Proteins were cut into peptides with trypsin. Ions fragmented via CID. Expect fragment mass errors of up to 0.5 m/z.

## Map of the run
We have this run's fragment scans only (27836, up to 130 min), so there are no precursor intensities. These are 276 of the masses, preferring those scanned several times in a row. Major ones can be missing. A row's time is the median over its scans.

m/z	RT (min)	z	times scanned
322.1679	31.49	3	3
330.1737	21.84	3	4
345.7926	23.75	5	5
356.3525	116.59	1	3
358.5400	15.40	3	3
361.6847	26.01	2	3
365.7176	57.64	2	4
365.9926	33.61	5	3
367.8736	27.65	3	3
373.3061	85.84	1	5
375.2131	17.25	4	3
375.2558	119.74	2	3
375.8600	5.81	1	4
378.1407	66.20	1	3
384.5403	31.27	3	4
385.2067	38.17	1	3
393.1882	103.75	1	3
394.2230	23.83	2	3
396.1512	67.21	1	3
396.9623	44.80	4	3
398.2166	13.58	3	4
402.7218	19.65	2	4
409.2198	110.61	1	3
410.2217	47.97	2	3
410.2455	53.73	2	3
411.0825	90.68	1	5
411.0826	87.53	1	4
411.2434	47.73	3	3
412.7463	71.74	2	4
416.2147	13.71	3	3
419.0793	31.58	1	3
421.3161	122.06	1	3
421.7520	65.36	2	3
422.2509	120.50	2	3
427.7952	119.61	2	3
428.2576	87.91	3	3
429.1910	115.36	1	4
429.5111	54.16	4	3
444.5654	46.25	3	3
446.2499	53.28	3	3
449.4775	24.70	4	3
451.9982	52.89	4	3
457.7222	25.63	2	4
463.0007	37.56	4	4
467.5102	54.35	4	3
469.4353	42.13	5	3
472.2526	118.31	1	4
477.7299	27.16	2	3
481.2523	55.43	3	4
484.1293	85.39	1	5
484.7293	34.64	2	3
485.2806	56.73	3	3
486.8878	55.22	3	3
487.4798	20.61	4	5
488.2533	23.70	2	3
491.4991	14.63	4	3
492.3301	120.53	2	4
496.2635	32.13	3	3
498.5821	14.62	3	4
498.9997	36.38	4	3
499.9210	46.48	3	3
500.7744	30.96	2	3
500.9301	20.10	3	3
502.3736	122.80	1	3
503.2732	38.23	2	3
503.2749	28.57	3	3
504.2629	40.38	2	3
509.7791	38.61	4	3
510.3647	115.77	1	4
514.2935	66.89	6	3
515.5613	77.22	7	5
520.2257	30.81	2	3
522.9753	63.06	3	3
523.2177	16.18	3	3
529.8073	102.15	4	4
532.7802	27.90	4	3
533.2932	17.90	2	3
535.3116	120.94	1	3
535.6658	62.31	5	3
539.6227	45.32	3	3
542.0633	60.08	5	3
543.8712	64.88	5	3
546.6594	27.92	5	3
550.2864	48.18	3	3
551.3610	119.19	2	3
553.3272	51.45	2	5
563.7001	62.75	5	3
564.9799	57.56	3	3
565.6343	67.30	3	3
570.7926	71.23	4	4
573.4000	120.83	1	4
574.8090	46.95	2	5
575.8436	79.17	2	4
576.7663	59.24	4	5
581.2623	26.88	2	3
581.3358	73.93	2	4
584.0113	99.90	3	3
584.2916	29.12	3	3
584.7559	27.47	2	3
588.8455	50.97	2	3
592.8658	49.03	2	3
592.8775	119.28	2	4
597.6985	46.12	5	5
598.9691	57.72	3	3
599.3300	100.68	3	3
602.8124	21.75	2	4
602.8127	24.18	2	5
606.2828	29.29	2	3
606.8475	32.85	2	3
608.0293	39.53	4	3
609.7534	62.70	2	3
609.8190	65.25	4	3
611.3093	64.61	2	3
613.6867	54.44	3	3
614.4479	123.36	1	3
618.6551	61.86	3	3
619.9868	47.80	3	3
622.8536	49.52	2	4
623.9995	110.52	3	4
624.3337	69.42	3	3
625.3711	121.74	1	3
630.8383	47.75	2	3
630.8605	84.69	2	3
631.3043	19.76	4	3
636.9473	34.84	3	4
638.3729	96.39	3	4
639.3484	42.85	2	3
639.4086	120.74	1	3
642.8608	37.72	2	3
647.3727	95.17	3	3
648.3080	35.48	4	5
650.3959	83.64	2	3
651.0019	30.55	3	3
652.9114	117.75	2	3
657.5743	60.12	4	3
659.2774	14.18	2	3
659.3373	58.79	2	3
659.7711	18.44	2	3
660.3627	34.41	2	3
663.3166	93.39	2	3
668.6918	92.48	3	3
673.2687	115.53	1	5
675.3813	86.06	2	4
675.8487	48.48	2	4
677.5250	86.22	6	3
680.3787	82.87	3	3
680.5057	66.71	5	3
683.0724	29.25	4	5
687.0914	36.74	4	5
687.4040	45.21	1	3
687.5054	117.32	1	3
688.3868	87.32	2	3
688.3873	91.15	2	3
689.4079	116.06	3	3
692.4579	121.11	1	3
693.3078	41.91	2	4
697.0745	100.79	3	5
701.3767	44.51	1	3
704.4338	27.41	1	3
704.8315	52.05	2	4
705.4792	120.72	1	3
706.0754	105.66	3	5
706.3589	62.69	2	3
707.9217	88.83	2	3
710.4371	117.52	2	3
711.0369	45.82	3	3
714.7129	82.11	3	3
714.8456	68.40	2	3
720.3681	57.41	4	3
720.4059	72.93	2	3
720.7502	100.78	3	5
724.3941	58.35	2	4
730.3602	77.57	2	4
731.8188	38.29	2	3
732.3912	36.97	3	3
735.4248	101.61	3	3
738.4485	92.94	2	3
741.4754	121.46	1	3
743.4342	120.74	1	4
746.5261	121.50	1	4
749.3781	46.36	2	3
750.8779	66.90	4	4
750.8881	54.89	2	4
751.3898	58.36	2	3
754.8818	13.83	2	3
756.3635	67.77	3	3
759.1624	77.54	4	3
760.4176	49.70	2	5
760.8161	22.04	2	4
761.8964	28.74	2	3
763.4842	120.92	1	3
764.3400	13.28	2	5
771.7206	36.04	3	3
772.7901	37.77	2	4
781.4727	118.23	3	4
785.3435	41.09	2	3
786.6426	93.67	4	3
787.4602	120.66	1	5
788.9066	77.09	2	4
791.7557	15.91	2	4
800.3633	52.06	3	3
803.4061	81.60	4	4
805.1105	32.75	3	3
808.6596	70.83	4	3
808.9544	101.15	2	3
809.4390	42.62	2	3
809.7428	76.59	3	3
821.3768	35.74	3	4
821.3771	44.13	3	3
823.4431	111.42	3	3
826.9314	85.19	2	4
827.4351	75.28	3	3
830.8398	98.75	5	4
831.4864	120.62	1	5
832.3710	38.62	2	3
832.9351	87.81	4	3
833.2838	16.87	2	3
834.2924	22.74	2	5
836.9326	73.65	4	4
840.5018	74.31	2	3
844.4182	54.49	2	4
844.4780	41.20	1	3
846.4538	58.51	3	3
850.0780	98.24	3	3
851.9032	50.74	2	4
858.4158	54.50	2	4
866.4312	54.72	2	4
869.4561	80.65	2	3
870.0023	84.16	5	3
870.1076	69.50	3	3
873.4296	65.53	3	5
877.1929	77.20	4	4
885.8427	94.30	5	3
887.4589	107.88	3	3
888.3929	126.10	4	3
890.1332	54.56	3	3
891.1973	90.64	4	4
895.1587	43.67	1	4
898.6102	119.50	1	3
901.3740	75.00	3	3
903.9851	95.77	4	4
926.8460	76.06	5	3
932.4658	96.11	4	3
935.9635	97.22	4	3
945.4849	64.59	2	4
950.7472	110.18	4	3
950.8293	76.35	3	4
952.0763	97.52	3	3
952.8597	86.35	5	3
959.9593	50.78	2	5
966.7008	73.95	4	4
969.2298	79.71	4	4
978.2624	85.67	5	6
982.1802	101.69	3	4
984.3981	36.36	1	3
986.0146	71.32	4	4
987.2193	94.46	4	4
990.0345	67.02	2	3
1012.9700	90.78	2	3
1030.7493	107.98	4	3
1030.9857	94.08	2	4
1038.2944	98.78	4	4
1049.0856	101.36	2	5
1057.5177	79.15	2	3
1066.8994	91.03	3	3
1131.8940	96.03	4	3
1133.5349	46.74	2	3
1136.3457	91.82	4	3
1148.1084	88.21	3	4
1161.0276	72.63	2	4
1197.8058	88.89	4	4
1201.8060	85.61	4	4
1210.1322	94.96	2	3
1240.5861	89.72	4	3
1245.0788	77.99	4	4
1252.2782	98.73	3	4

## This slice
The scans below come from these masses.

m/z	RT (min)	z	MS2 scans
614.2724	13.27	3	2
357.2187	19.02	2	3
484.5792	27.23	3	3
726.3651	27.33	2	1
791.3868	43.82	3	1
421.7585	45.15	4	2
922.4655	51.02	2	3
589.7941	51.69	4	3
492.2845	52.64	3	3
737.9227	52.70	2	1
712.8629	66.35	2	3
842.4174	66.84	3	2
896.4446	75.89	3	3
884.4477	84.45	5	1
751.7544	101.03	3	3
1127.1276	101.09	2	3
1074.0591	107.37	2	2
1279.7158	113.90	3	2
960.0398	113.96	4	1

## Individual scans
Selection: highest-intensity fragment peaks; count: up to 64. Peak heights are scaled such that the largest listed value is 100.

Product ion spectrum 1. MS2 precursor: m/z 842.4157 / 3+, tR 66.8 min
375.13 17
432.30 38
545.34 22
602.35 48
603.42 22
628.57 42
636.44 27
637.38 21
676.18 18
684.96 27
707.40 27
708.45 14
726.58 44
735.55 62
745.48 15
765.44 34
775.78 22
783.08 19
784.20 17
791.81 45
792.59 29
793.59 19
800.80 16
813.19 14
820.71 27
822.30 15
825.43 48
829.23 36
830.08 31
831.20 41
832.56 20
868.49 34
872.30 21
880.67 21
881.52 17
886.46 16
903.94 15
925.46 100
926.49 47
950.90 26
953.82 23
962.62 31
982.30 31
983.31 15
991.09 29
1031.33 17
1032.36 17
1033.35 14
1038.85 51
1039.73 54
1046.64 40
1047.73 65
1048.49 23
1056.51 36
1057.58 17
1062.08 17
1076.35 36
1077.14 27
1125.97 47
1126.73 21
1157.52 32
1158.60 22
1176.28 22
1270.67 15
Potential peptides:
#1 ASVQGEDGRNQILTMGCYGIGVTR (confident, 99%)
Labelled peaks: 925.46 y9, 1047.73 b20++, 735.55 b14++, 602.35 y6, 926.49 y9 13C, 628.57 b12++, 432.30 y4, 1076.35 b21++, 1056.51 y10, 829.23 b16++, 868.49 y8, 765.44 y7, 1157.52 y11, 962.62 b18++, 991.09 b19++, 684.96 b13++, 603.42 y6 13C, 1158.60 y11 13C, 545.34 y5, 1176.28 b23++, 1057.58 y10 13C, 375.13 y3, 800.80 b15++, 1270.67 y12

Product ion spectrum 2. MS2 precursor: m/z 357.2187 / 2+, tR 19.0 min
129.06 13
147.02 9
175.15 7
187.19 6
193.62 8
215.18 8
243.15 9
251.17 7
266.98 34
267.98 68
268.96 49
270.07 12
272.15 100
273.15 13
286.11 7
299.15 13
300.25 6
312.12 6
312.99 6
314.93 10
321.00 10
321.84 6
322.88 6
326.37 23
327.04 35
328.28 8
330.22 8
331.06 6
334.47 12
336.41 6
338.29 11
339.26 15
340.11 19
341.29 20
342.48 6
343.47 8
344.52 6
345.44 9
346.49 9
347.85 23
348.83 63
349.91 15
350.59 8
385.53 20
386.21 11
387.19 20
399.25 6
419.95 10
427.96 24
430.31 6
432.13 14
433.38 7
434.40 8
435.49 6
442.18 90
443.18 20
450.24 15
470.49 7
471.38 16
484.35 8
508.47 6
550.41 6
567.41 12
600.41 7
Potential peptides:
#1 LTIGGPR (doubtful, 35%)
#2 IGTGLPR (doubtful, 25%)
Another sequence also explains some of the peaks.
Labelled peaks (top candidate): 272.15 y2, 442.18 b5, 443.18 b5 13C, 386.21 y4, 193.62 y4++, 215.18 b2, 175.15 y1, 600.41 y6, 187.19 a2, 312.12 y3-NH3

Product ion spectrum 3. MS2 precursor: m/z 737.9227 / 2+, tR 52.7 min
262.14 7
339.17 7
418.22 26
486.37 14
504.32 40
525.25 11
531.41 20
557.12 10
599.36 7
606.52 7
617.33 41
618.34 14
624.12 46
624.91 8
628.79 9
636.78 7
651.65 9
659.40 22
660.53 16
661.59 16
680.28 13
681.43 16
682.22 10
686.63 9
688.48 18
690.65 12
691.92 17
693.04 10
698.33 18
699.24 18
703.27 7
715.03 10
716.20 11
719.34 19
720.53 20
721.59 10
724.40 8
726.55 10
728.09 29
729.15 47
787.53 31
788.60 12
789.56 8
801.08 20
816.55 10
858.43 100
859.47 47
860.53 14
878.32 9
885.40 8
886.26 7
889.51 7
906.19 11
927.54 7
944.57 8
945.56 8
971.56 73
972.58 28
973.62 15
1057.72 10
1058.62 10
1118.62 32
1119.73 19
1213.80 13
Potential peptides:
#1 LDKFIAQQLGVSR (confident, 99%)
Labelled peaks: 858.43 y8, 971.56 y9, 859.47 y8 13C, 729.15 precursor-H2O++, 624.12 y11++, 617.33 b5, 504.32 b4, 1118.62 y10, 787.53 y7, 972.58 y9 13C, 418.22 y4, 659.40 y6, 531.41 y5, 1119.73 y10 13C, 688.48 b6, 681.43 y12++, 486.37 b4-H2O or y9++, 618.34 b5 13C, 1213.80 b11, 788.60 y7 13C, 1057.72 b9, 816.55 b7, 944.57 b8, 927.54 b8-NH3, 262.14 y2, 599.36 b5-H2O, 339.17 b3-H2O

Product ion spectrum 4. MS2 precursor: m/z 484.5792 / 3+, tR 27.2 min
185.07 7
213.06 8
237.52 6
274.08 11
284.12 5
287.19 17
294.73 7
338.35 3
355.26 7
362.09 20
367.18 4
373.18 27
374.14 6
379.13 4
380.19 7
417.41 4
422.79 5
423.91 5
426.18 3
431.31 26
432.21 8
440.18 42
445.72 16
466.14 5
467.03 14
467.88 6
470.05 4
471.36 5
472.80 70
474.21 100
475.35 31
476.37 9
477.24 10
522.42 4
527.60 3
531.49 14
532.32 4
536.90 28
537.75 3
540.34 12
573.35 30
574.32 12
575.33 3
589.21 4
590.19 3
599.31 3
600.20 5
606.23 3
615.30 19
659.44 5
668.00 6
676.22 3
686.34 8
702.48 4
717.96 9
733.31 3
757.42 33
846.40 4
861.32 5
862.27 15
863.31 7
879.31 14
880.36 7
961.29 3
Potential peptides:
#1 QNHPESGEVTVRV (confident, 99%)
Labelled peaks: 474.21 y4, 440.18 b8++, 475.35 y4 13C, 573.35 y5, 536.90 y10++, 373.18 y3, 431.31 b8-H2O++, 362.09 b3-H2O, 287.19 y5++, 445.72 b12+++, 862.27 b8-NH3, 879.31 b8, 540.34 b10++, 574.32 y5 13C, 274.08 y2, 477.24 b4, 863.31 b8-NH3 13C, 880.36 b8 13C, 374.14 y3 13C, 861.32 b8-H2O, 846.40 y8, 589.21 b5-NH3, 702.48 y6, 676.22 b6-NH3, 606.23 b5

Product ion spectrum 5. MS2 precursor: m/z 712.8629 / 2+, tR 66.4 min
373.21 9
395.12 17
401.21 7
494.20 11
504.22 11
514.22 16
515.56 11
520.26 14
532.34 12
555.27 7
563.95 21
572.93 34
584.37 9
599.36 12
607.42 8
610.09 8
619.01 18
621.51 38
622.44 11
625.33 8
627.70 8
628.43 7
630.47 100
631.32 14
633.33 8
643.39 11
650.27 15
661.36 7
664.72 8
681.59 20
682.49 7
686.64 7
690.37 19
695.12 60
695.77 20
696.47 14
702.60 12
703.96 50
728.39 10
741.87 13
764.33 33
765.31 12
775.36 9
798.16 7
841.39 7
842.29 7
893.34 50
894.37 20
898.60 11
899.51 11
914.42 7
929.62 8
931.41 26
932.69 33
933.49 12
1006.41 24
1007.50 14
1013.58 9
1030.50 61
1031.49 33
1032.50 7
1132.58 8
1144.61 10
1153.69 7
Potential peptides:
#1 LGTFLENRVNDF (confident, 99%)
Labelled peaks: 630.47 b11++, 1030.50 b9, 703.96 precursor-H2O++, 893.34 y7, 572.93 b10++, 764.33 y6, 1031.49 b9 13C, 931.41 b8, 1006.41 y8, 894.37 y7 13C, 395.12 y3, 514.22 b5-H2O, 650.27 y5, 1007.50 y8 13C, 765.31 y6 13C, 532.34 b5, 494.20 y4, 504.22 a5, 1144.61 b10, 775.36 b7, 1013.58 b9-NH3, 633.33 a6 or y5-NH3, 401.21 b4-H2O, 661.36 b6, 914.42 b8-NH3

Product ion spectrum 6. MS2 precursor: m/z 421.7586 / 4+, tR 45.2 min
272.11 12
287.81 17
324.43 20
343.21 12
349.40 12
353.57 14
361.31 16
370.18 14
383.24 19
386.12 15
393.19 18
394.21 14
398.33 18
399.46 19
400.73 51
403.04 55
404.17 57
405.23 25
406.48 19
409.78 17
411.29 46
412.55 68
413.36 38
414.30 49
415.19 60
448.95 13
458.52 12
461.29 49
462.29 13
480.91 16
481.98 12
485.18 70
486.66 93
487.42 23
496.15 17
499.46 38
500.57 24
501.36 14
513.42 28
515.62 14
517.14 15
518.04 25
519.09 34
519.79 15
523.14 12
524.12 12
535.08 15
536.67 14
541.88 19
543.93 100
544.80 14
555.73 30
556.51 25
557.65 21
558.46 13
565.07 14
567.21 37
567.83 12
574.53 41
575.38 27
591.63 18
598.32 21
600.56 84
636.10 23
Potential peptides:
#1 RVSAALDKVGLLDKAK (confident, 99%)
Labelled peaks: 543.93 y10++, 486.66 y9++, 600.56 y11++, 485.18 b5, 400.73 y11+++, 414.30 b4, 461.29 y4, 574.53 y5, 499.46 b10++, 636.10 y12++, 598.32 b6, 462.29 y4 13C, 343.21 b3

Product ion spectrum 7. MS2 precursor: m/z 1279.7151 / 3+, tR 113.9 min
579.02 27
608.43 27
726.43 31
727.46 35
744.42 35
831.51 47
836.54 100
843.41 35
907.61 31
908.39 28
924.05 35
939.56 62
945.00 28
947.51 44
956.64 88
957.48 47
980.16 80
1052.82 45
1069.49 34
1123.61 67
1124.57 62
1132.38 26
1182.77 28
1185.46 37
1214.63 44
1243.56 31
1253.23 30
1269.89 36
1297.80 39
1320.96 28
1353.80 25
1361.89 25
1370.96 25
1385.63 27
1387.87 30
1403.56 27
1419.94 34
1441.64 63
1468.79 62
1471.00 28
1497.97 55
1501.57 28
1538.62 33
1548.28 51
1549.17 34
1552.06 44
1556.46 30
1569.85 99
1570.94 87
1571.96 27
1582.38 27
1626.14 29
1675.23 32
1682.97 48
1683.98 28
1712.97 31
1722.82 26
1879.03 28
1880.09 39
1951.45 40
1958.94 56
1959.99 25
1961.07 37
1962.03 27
Potential peptides:
#1 GKIDPILVPDPAQVAEMLAPVLTGNDLILVQGAGNIGK (fairly confident, 90%)
Labelled peaks: 836.54 b8, 1569.85 y16, 956.64 y10, 1570.94 y16 13C, 980.16 b19++, 1441.64 b28++, 1468.79 y15, 1497.97 b29++, 1682.97 y17, 957.48 y10 13C, 1880.09 y19 13C, 1297.80 y13, 1185.46 b23++, 744.42 y8, 843.41 y9, 726.43 y8-H2O, 1879.03 y19, 1683.98 y17 13C, 1182.77 y12, 1501.57 y30++, 945.00 b18++

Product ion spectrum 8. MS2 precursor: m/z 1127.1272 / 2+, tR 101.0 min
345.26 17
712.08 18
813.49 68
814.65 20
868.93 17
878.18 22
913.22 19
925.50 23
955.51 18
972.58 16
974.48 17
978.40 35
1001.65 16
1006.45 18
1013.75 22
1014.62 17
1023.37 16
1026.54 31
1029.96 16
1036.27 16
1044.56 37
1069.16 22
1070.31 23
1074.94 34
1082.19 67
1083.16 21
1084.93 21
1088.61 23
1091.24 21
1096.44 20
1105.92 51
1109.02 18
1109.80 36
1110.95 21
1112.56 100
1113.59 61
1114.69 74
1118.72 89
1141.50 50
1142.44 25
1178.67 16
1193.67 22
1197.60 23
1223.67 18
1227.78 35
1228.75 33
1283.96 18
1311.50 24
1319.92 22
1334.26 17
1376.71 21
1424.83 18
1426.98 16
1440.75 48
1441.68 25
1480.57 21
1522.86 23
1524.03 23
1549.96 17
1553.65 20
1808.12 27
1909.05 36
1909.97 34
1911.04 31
Potential peptides:
#1 C[+57.0215]GIVGAIAQRDVAEILLEGLR (fairly confident, 90%)
Labelled peaks: 1112.56 y10, 813.49 y7, 1113.59 y10 13C, 1141.50 b11, 1440.75 b14, 1909.05 b18, 1227.78 y11, 1909.97 b18 13C, 1228.75 y11 13C, 1026.54 b10, 1142.44 b11 13C, 1441.68 b14 13C, 1311.50 b13, 925.50 y8-NH3, 1013.75 y9, 1553.65 b15, 814.65 y7 13C, 1223.67 b12-NH3, 1014.62 y9 13C, 345.26 y3

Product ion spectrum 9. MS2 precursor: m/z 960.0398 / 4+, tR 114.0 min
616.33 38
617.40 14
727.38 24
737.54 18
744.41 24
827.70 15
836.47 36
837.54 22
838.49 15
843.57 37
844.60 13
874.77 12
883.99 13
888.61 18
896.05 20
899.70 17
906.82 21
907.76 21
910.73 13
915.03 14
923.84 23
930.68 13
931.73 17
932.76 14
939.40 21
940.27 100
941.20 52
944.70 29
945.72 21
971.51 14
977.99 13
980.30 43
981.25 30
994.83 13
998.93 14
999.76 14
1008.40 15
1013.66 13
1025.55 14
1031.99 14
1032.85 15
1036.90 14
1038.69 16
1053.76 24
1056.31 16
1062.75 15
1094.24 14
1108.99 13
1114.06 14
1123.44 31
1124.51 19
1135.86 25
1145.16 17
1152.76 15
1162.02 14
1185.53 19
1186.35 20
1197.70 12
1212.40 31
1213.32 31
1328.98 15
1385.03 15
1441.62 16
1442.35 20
Same neutral mass as scan 7, at another charge and at about the same time. Shared peaks include that scan's b8, b18++, b19++, b23++, b28++, y8 and y9.
Potential peptides:
#1 GKIDPILVPDPAQVAEMLAPVLTGNDLILVQGAGNIGK (fairly confident, 90%)
Labelled peaks: 940.27 y19++, 980.30 b19++, 616.33 y7, 843.57 y9, 836.47 b8, 944.70 b18++, 744.41 y8, 727.38 y8-NH3, 837.54 b8 13C, 1185.53 b23++, 737.54 b7, 1441.62 b28++, 1385.03 b27++, 617.40 y7 13C, 844.60 y9 13C, 1197.70 y24++

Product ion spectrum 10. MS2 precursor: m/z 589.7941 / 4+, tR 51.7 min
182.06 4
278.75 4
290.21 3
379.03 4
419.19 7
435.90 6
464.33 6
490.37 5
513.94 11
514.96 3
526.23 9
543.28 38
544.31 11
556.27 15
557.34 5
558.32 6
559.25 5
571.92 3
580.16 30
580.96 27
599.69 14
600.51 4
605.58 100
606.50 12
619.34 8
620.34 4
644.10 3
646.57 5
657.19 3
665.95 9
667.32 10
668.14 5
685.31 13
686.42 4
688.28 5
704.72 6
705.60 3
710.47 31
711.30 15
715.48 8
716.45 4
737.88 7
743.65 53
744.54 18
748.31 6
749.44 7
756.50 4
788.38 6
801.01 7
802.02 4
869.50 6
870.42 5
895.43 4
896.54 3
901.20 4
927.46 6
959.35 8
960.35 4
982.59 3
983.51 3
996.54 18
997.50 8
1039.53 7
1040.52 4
Potential peptides:
#1 KVEADC[+57.0215]RATLGEVGNAEHMLR (confident, 99%)
Labelled peaks: 605.58 y16+++, 743.65 y20+++ or b14++, 543.28 b5, 710.47 y19+++, 556.27 y4, 685.31 y5, 513.94 y9++, 544.31 b5 13C, 667.32 y5-H2O or y18+++, 665.95 b12++, 526.23 b5-NH3, 715.48 b13++, 419.19 y3, 801.01 b15++, 749.44 y14++, 927.46 y8, 557.34 y4 13C, 756.50 y6, 686.42 y5 13C

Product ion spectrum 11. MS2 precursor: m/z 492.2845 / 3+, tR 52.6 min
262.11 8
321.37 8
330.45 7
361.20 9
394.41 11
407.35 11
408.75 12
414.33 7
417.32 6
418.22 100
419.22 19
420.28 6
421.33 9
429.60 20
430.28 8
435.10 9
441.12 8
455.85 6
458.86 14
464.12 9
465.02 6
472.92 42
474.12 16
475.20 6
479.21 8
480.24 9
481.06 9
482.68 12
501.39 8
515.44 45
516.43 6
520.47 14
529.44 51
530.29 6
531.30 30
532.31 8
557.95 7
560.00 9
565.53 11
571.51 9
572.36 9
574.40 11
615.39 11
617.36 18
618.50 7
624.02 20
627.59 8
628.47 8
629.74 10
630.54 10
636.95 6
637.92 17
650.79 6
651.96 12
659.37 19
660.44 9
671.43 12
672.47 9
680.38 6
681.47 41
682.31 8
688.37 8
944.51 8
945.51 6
Same neutral mass as scan 3, in a different charge state and at about the same time. Shared peaks include that scan's b6, b8, y2, y4, y5, y6, y11++ and y12++.
Potential peptides:
#1 LDKFIAQQLGVSR (confident, 99%)
Labelled peaks: 418.22 y4, 529.44 b9++, 472.92 b8++, 681.47 y12++, 531.30 y5, 429.60 y8++, 624.02 y11++, 659.37 y6, 419.22 y4 13C, 617.36 b5, 520.47 b9-H2O++, 408.75 b7++, 394.41 y7++, 560.00 y10++, 361.20 y3, 660.44 y6 13C, 688.37 b6, 532.31 y5 13C, 262.11 y2, 944.51 b8, 330.45 y6++, 557.95 b10++, 618.50 b5 13C, 650.79 b12++

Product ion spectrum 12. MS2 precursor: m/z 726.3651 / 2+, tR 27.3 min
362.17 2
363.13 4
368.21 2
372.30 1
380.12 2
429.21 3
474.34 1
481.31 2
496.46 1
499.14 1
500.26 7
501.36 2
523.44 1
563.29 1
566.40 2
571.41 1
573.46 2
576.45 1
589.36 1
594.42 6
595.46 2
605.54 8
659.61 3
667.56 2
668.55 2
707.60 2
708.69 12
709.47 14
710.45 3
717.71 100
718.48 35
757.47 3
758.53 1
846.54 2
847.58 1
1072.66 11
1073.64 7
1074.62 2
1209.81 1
Potential peptides:
#1 QNHPESGEVTVRV (confident, 99%)
Labelled peaks: 717.71 precursor-H2O++, 1072.66 y10, 605.54 y11++, 1073.64 y10 13C, 363.13 b3-NH3

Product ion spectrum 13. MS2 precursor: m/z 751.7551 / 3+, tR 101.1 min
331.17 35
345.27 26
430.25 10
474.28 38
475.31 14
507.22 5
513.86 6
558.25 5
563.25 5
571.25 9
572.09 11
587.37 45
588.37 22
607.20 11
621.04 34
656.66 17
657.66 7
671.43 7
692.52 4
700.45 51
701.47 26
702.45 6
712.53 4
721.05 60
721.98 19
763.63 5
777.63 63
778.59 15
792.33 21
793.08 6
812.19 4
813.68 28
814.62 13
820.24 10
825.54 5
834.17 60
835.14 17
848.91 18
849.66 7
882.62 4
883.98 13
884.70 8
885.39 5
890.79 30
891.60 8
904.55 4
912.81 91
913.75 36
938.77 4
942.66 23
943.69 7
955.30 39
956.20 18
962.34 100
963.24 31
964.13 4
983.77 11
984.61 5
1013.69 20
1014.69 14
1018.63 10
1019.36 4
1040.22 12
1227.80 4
The same neutral mass as scan 8, at another charge and at about the same time. Recurring here: that scan's y3, y7, y9 and y11.
Potential peptides:
#1 C[+57.0215]GIVGAIAQRDVAEILLEGLR (fairly confident, 90%)
Labelled peaks: 962.34 y18++, 912.81 y17++, 777.63 b15++, 834.17 b16++, 721.05 b14++, 700.45 y6, 587.37 y5, 955.30 b18++, 474.28 y4, 331.17 b3, 621.04 b12++, 890.79 b17++, 813.68 y7, 701.47 y6 13C, 345.27 y3, 942.66 y8, 588.37 y5 13C, 792.33 y14++, 1013.69 y9, 848.91 y15++, 656.66 b13++, 1014.69 y9 13C, 475.31 y4 13C, 814.62 y7 13C, 883.98 y16++, 1040.22 b20++, 983.77 b19++, 1018.63 y19++, 430.25 b4, 571.25 b11++, 943.69 y8 13C, 671.43 b7, 513.86 b10++, 558.25 b6, 1227.80 y11, 692.52 y12++

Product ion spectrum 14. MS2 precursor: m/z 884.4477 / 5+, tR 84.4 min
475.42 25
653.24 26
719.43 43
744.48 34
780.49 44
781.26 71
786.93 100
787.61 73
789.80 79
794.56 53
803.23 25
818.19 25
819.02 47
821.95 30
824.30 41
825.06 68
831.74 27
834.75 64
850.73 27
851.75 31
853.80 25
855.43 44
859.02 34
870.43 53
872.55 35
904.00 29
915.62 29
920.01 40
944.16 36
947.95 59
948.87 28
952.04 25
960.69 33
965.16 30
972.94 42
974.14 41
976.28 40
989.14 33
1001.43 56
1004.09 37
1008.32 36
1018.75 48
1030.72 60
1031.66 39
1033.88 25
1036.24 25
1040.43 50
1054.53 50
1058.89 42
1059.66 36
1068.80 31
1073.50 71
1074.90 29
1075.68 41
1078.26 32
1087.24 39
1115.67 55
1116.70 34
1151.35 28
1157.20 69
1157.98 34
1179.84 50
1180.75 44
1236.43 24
Potential peptides: none found

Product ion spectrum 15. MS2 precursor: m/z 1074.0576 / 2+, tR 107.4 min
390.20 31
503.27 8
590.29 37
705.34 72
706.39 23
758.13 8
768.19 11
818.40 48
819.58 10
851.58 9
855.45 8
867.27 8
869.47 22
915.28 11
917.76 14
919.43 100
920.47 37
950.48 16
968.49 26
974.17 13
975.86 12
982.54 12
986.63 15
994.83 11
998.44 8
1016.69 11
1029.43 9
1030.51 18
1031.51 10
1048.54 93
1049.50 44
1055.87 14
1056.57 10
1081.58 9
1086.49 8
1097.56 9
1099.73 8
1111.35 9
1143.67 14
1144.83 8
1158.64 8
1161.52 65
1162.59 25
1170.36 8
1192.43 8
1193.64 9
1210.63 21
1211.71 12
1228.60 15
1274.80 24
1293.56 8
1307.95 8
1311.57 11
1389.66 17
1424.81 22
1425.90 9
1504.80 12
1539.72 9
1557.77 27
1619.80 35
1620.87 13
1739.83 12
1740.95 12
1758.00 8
Potential peptides:
#1 VTITLDDDLLETLDSLSQR (confident, 99%)
Labelled peaks: 919.43 y8, 1048.54 y9, 705.34 y6, 1161.52 y10, 818.40 y7, 1049.50 y9 13C, 590.29 y5, 920.47 y8 13C, 1619.80 y14, 390.20 y3, 1557.77 b14, 968.49 b9-H2O, 1162.59 y10 13C, 1274.80 y11, 706.39 y6 13C, 1424.81 b13-H2O, 1210.63 b11-H2O, 1030.51 y9-H2O, 1389.66 y12, 986.63 b9, 1228.60 b11, 1620.87 y14 13C, 974.17 y17++, 1740.95 b16-H2O 13C, 1211.71 b11-H2O 13C, 1504.80 y13, 1739.83 b16-H2O, 1311.57 b12-H2O, 819.58 y7 13C, 1081.58 b10-H2O, 1425.90 b13-H2O 13C, 1539.72 b14-H2O, 1758.00 b16, 1099.73 b10, 503.27 y4, 855.45 b8-H2O

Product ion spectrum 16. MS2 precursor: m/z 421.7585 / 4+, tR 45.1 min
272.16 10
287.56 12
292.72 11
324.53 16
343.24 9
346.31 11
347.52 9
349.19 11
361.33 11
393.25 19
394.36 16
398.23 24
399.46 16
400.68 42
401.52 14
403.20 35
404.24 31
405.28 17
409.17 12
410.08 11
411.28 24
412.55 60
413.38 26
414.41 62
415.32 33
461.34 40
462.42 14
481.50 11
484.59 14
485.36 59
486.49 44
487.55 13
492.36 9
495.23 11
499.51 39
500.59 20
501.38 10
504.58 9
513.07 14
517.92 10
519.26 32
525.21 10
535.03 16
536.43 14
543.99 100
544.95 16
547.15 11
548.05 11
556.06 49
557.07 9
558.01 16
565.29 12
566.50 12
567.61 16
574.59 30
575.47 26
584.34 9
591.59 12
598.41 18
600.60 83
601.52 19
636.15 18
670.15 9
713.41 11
The same precursor as scan 6 and at about the same time. Recurring here: scan 6's b5, b6, b10++, y4, y10++, y11++, y11+++ and y12++.
Potential peptides:
#1 RVSAALDKVGLLDKAK (confident, 99%)
Labelled peaks: 543.99 y10++, 600.60 y11++, 414.41 b4, 485.36 b5, 556.06 b11++, 400.68 y11+++, 461.34 y4, 499.51 b10++, 598.41 b6, 636.15 y12++, 462.42 y4 13C, 713.41 b7, 346.31 y3, 670.15 b13++, 343.24 b3

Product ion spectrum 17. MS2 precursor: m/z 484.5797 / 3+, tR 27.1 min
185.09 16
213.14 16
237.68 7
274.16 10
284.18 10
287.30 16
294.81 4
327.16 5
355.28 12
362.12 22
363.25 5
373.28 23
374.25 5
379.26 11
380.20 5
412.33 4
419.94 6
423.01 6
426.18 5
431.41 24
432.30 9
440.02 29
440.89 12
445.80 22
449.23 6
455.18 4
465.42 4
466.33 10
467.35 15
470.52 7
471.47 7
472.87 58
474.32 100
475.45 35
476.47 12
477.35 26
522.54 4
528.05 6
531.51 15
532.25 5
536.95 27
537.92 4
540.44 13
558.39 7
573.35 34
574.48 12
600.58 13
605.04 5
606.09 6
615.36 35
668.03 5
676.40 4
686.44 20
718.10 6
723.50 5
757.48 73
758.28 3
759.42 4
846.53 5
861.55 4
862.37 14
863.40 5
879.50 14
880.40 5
The same precursor as scan 4 and at about the same time. Recurring here: scan 4's b12+++, y2, y3, y4, y5, y5++, y8 and y10++.
Potential peptides:
#1 QNHPESGEVTVRV (confident, 99%)
Labelled peaks: 474.32 y4, 475.45 y4 13C, 573.35 y5, 536.95 y10++, 477.35 b4, 431.41 b8-H2O++, 373.28 y3, 362.12 b3-H2O, 445.80 b12+++, 287.30 y5++, 862.37 b8-NH3, 879.50 b8, 540.44 b10++, 355.28 y3-H2O, 574.48 y5 13C, 274.16 y2, 237.68 y4++, 449.23 a4, 846.53 y8, 668.03 b12++, 374.25 y3 13C, 880.40 b8 13C, 863.40 b8-NH3 13C, 759.42 y7

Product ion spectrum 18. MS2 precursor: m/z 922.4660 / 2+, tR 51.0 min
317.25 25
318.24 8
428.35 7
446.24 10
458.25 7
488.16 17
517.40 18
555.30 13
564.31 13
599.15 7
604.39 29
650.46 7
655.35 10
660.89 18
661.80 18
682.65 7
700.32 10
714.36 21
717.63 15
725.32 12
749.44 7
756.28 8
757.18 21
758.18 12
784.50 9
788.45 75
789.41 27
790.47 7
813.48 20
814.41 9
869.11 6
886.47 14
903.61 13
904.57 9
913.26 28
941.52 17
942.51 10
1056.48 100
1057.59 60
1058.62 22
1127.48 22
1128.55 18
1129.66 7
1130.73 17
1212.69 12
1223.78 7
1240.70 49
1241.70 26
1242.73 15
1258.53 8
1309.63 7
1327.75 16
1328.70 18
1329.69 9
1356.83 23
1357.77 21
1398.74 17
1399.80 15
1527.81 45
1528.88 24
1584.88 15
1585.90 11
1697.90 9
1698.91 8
Potential peptides:
#1 MAERPEVQDALSAEGLK (confident, 99%)
Labelled peaks: 1056.48 b9, 788.45 y8, 1057.59 b9 13C, 1240.70 b11, 1527.81 b14, 604.39 y6, 789.41 y8 13C, 317.25 y3, 1528.88 b14 13C, 1356.83 y13, 1127.48 b10, 714.36 b6, 757.18 y14++, 1357.77 y13 13C, 813.48 b7, 517.40 y5, 1128.55 b10 13C, 941.52 b8, 488.16 b4, 1398.74 b13, 1130.73 y11, 1327.75 b12, 1399.80 b13 13C, 1584.88 b15, 886.47 y9-NH3, 903.61 y9, 564.31 b10++, 1212.69 a11, 1585.90 b15 13C, 942.51 b8 13C, 446.24 y4, 904.57 y9 13C, 1697.90 b16, 814.41 b7 13C, 1698.91 b16 13C, 1223.78 b11-NH3, 428.35 y4-H2O, 1309.63 b12-H2O

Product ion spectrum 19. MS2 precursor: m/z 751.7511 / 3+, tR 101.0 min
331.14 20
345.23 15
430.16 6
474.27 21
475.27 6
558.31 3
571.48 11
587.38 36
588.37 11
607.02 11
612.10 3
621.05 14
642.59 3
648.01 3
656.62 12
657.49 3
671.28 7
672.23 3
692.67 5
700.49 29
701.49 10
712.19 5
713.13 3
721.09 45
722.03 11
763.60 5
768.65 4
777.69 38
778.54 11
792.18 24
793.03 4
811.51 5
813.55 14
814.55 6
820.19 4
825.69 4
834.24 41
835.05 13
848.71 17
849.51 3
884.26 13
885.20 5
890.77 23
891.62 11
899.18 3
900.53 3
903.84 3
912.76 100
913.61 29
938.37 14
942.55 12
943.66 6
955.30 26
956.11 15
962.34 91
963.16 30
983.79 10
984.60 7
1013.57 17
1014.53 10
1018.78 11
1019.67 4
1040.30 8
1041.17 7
The same neutral mass as scan 8, in a different charge state and at about the same time. Recurring here: that scan's y3, y7 and y9.
Potential peptides:
#1 C[+57.0215]GIVGAIAQRDVAEILLEGLR (confident, 98%)
Labelled peaks: 912.76 y17++, 962.34 y18++, 721.09 b14++, 834.24 b16++, 777.69 b15++, 587.38 y5, 700.49 y6, 955.30 b18++, 792.18 y14++, 890.77 b17++, 474.27 y4, 331.14 b3, 848.71 y15++, 1013.57 y9, 345.23 y3, 621.05 b12++, 813.55 y7, 884.26 y16++, 656.62 b13++, 942.55 y8, 571.48 b11++, 588.37 y5 13C, 1018.78 y19++, 983.79 b19++, 1014.53 y9 13C, 701.49 y6 13C, 1040.30 b20++, 671.28 b7, 814.55 y7 13C, 430.16 b4, 943.66 y8 13C, 475.27 y4 13C, 558.31 b6, 672.23 b7 13C

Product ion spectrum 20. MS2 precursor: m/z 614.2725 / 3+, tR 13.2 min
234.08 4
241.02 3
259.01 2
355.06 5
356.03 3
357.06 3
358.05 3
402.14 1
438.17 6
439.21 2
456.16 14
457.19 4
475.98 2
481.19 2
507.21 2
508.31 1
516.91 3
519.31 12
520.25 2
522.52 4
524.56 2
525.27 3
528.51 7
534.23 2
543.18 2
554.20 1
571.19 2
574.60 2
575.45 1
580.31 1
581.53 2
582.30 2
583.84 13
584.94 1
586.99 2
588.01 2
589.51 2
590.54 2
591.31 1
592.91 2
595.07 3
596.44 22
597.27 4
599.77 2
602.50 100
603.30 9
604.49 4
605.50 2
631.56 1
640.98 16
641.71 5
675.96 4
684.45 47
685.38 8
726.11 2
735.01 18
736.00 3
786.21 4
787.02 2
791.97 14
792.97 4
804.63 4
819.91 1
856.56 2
Potential peptides:
#1 EENTSNESTDVTKGDSK (confident, 99%)
Labelled peaks: 684.45 y13++, 735.01 y14++, 640.98 y12++, 791.97 y15++, 456.16 b4-H2O, 583.84 y11++, 519.31 y10++, 355.06 b3-H2O, 786.21 b7-H2O, 234.08 y2, 241.02 b2-H2O, 787.02 b7-H2O 13C

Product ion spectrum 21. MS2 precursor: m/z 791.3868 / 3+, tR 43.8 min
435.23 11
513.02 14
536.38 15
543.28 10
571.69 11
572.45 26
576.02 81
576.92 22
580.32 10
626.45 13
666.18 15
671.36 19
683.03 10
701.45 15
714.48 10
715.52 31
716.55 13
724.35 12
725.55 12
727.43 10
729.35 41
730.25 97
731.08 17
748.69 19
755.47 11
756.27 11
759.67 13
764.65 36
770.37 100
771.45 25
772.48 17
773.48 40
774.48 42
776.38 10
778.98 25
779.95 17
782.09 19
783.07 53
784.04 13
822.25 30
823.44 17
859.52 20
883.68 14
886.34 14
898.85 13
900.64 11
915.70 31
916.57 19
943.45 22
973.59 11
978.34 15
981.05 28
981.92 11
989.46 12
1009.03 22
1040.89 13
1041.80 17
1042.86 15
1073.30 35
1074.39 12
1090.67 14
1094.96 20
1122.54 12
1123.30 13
Against scan 10, the neutral mass is about 15.99 Da heavier. Shared peaks include scan 10's b5, b12++ and b13++. Shifted by that mass: scan 10's y3 to 435.23, y4 to 572.45, y5 to 701.45, y8 to 943.45.
Potential peptides:
#1 KVEADC[+57.0215]RATLGEVGNAEHM[+15.9949]LR (confident, 99%)
Labelled peaks: 1073.30 y19++, 915.70 y16++, 715.52 b13++, 572.45 y4, 943.45 y8, 859.52 b7, 671.36 y12++, 666.18 b12++, 701.45 y5, 886.34 y7, 1122.54 y20++, 755.47 y6-NH3, 435.23 y3, 543.28 b5

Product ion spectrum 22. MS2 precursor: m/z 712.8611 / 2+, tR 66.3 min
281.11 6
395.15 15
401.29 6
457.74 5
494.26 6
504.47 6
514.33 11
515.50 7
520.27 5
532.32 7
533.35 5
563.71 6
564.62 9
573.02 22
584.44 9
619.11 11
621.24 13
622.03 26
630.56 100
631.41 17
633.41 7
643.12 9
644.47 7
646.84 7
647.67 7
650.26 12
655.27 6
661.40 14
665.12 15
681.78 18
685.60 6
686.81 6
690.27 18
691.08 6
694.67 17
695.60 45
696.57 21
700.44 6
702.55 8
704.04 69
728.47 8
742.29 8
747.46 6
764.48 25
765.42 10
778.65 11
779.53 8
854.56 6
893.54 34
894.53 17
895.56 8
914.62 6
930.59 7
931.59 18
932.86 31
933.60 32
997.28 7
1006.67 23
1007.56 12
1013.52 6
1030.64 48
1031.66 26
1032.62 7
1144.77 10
The same precursor as scan 5 and at about the same time. Recurring here: scan 5's b10++, b11++, y3, y4, y5, y6, y7 and y8.
Potential peptides:
#1 LGTFLENRVNDF (confident, 99%)
Labelled peaks: 630.56 b11++, 704.04 precursor-H2O++, 1030.64 b9, 893.54 y7, 1031.66 b9 13C, 764.48 y6, 1006.67 y8, 573.02 b10++, 931.59 b8, 894.53 y7 13C, 395.15 y3, 661.40 b6, 1007.56 y8 13C, 650.26 y5, 514.33 b5-H2O, 1144.77 b10, 765.42 y6 13C, 532.32 b5, 281.11 y2, 914.62 b8-NH3, 504.47 a5, 494.26 y4, 401.29 b4-H2O, 1013.52 b9-NH3

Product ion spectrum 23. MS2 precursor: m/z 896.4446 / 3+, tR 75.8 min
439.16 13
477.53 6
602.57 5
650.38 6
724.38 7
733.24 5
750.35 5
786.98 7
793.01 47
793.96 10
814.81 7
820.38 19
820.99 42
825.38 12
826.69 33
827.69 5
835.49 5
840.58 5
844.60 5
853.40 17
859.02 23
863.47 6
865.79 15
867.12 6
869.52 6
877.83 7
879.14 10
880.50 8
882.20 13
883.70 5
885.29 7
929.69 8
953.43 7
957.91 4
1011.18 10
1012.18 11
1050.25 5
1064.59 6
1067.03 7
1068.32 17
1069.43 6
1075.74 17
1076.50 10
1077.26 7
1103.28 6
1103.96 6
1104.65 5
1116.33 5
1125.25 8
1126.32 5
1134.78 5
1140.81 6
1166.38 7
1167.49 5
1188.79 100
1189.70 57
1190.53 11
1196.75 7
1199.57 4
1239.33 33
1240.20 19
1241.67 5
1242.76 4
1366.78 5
Potential peptides:
#1 LPTPEEYQTYVAQVDKTAVDTYR (confident, 99%)
Labelled peaks: 1188.79 y20++, 793.01 y20+++, 1239.33 y21++, 826.69 y21+++, 859.02 b15-H2O++ or y22+++, 1068.32 y9, 1075.74 y18++, 865.79 y15++, 439.16 y3, 825.38 y7, 1011.18 y17++, 1125.25 b20++, 929.69 y16++, 953.43 y8, 814.81 y14++, 1069.43 y9 13C, 1366.78 y12, 733.24 y13++

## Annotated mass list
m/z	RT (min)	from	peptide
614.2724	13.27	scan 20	EENTSNESTDVTKGDSK
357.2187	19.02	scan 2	LTIGGPR (only a guess)
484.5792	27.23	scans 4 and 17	QNHPESGEVTVRV
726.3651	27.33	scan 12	QNHPESGEVTVRV
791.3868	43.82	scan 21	KVEADC[+57.0215]RATLGEVGNAEHM[+15.9949]LR
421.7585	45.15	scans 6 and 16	RVSAALDKVGLLDKAK
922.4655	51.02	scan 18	MAERPEVQDALSAEGLK
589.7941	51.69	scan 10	KVEADC[+57.0215]RATLGEVGNAEHMLR
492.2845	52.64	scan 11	LDKFIAQQLGVSR
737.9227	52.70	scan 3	LDKFIAQQLGVSR
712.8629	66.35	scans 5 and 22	LGTFLENRVNDF
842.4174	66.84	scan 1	ASVQGEDGRNQILTMGCYGIGVTR
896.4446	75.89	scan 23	LPTPEEYQTYVAQVDKTAVDTYR
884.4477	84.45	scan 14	unlabelled
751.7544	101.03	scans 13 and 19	C[+57.0215]GIVGAIAQRDVAEILLEGLR
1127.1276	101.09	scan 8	C[+57.0215]GIVGAIAQRDVAEILLEGLR
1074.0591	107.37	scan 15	VTITLDDDLLETLDSLSQR
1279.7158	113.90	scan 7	GKIDPILVPDPAQVAEMLAPVLTGNDLILVQGAGNIGK
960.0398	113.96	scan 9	GKIDPILVPDPAQVAEMLAPVLTGNDLILVQGAGNIGK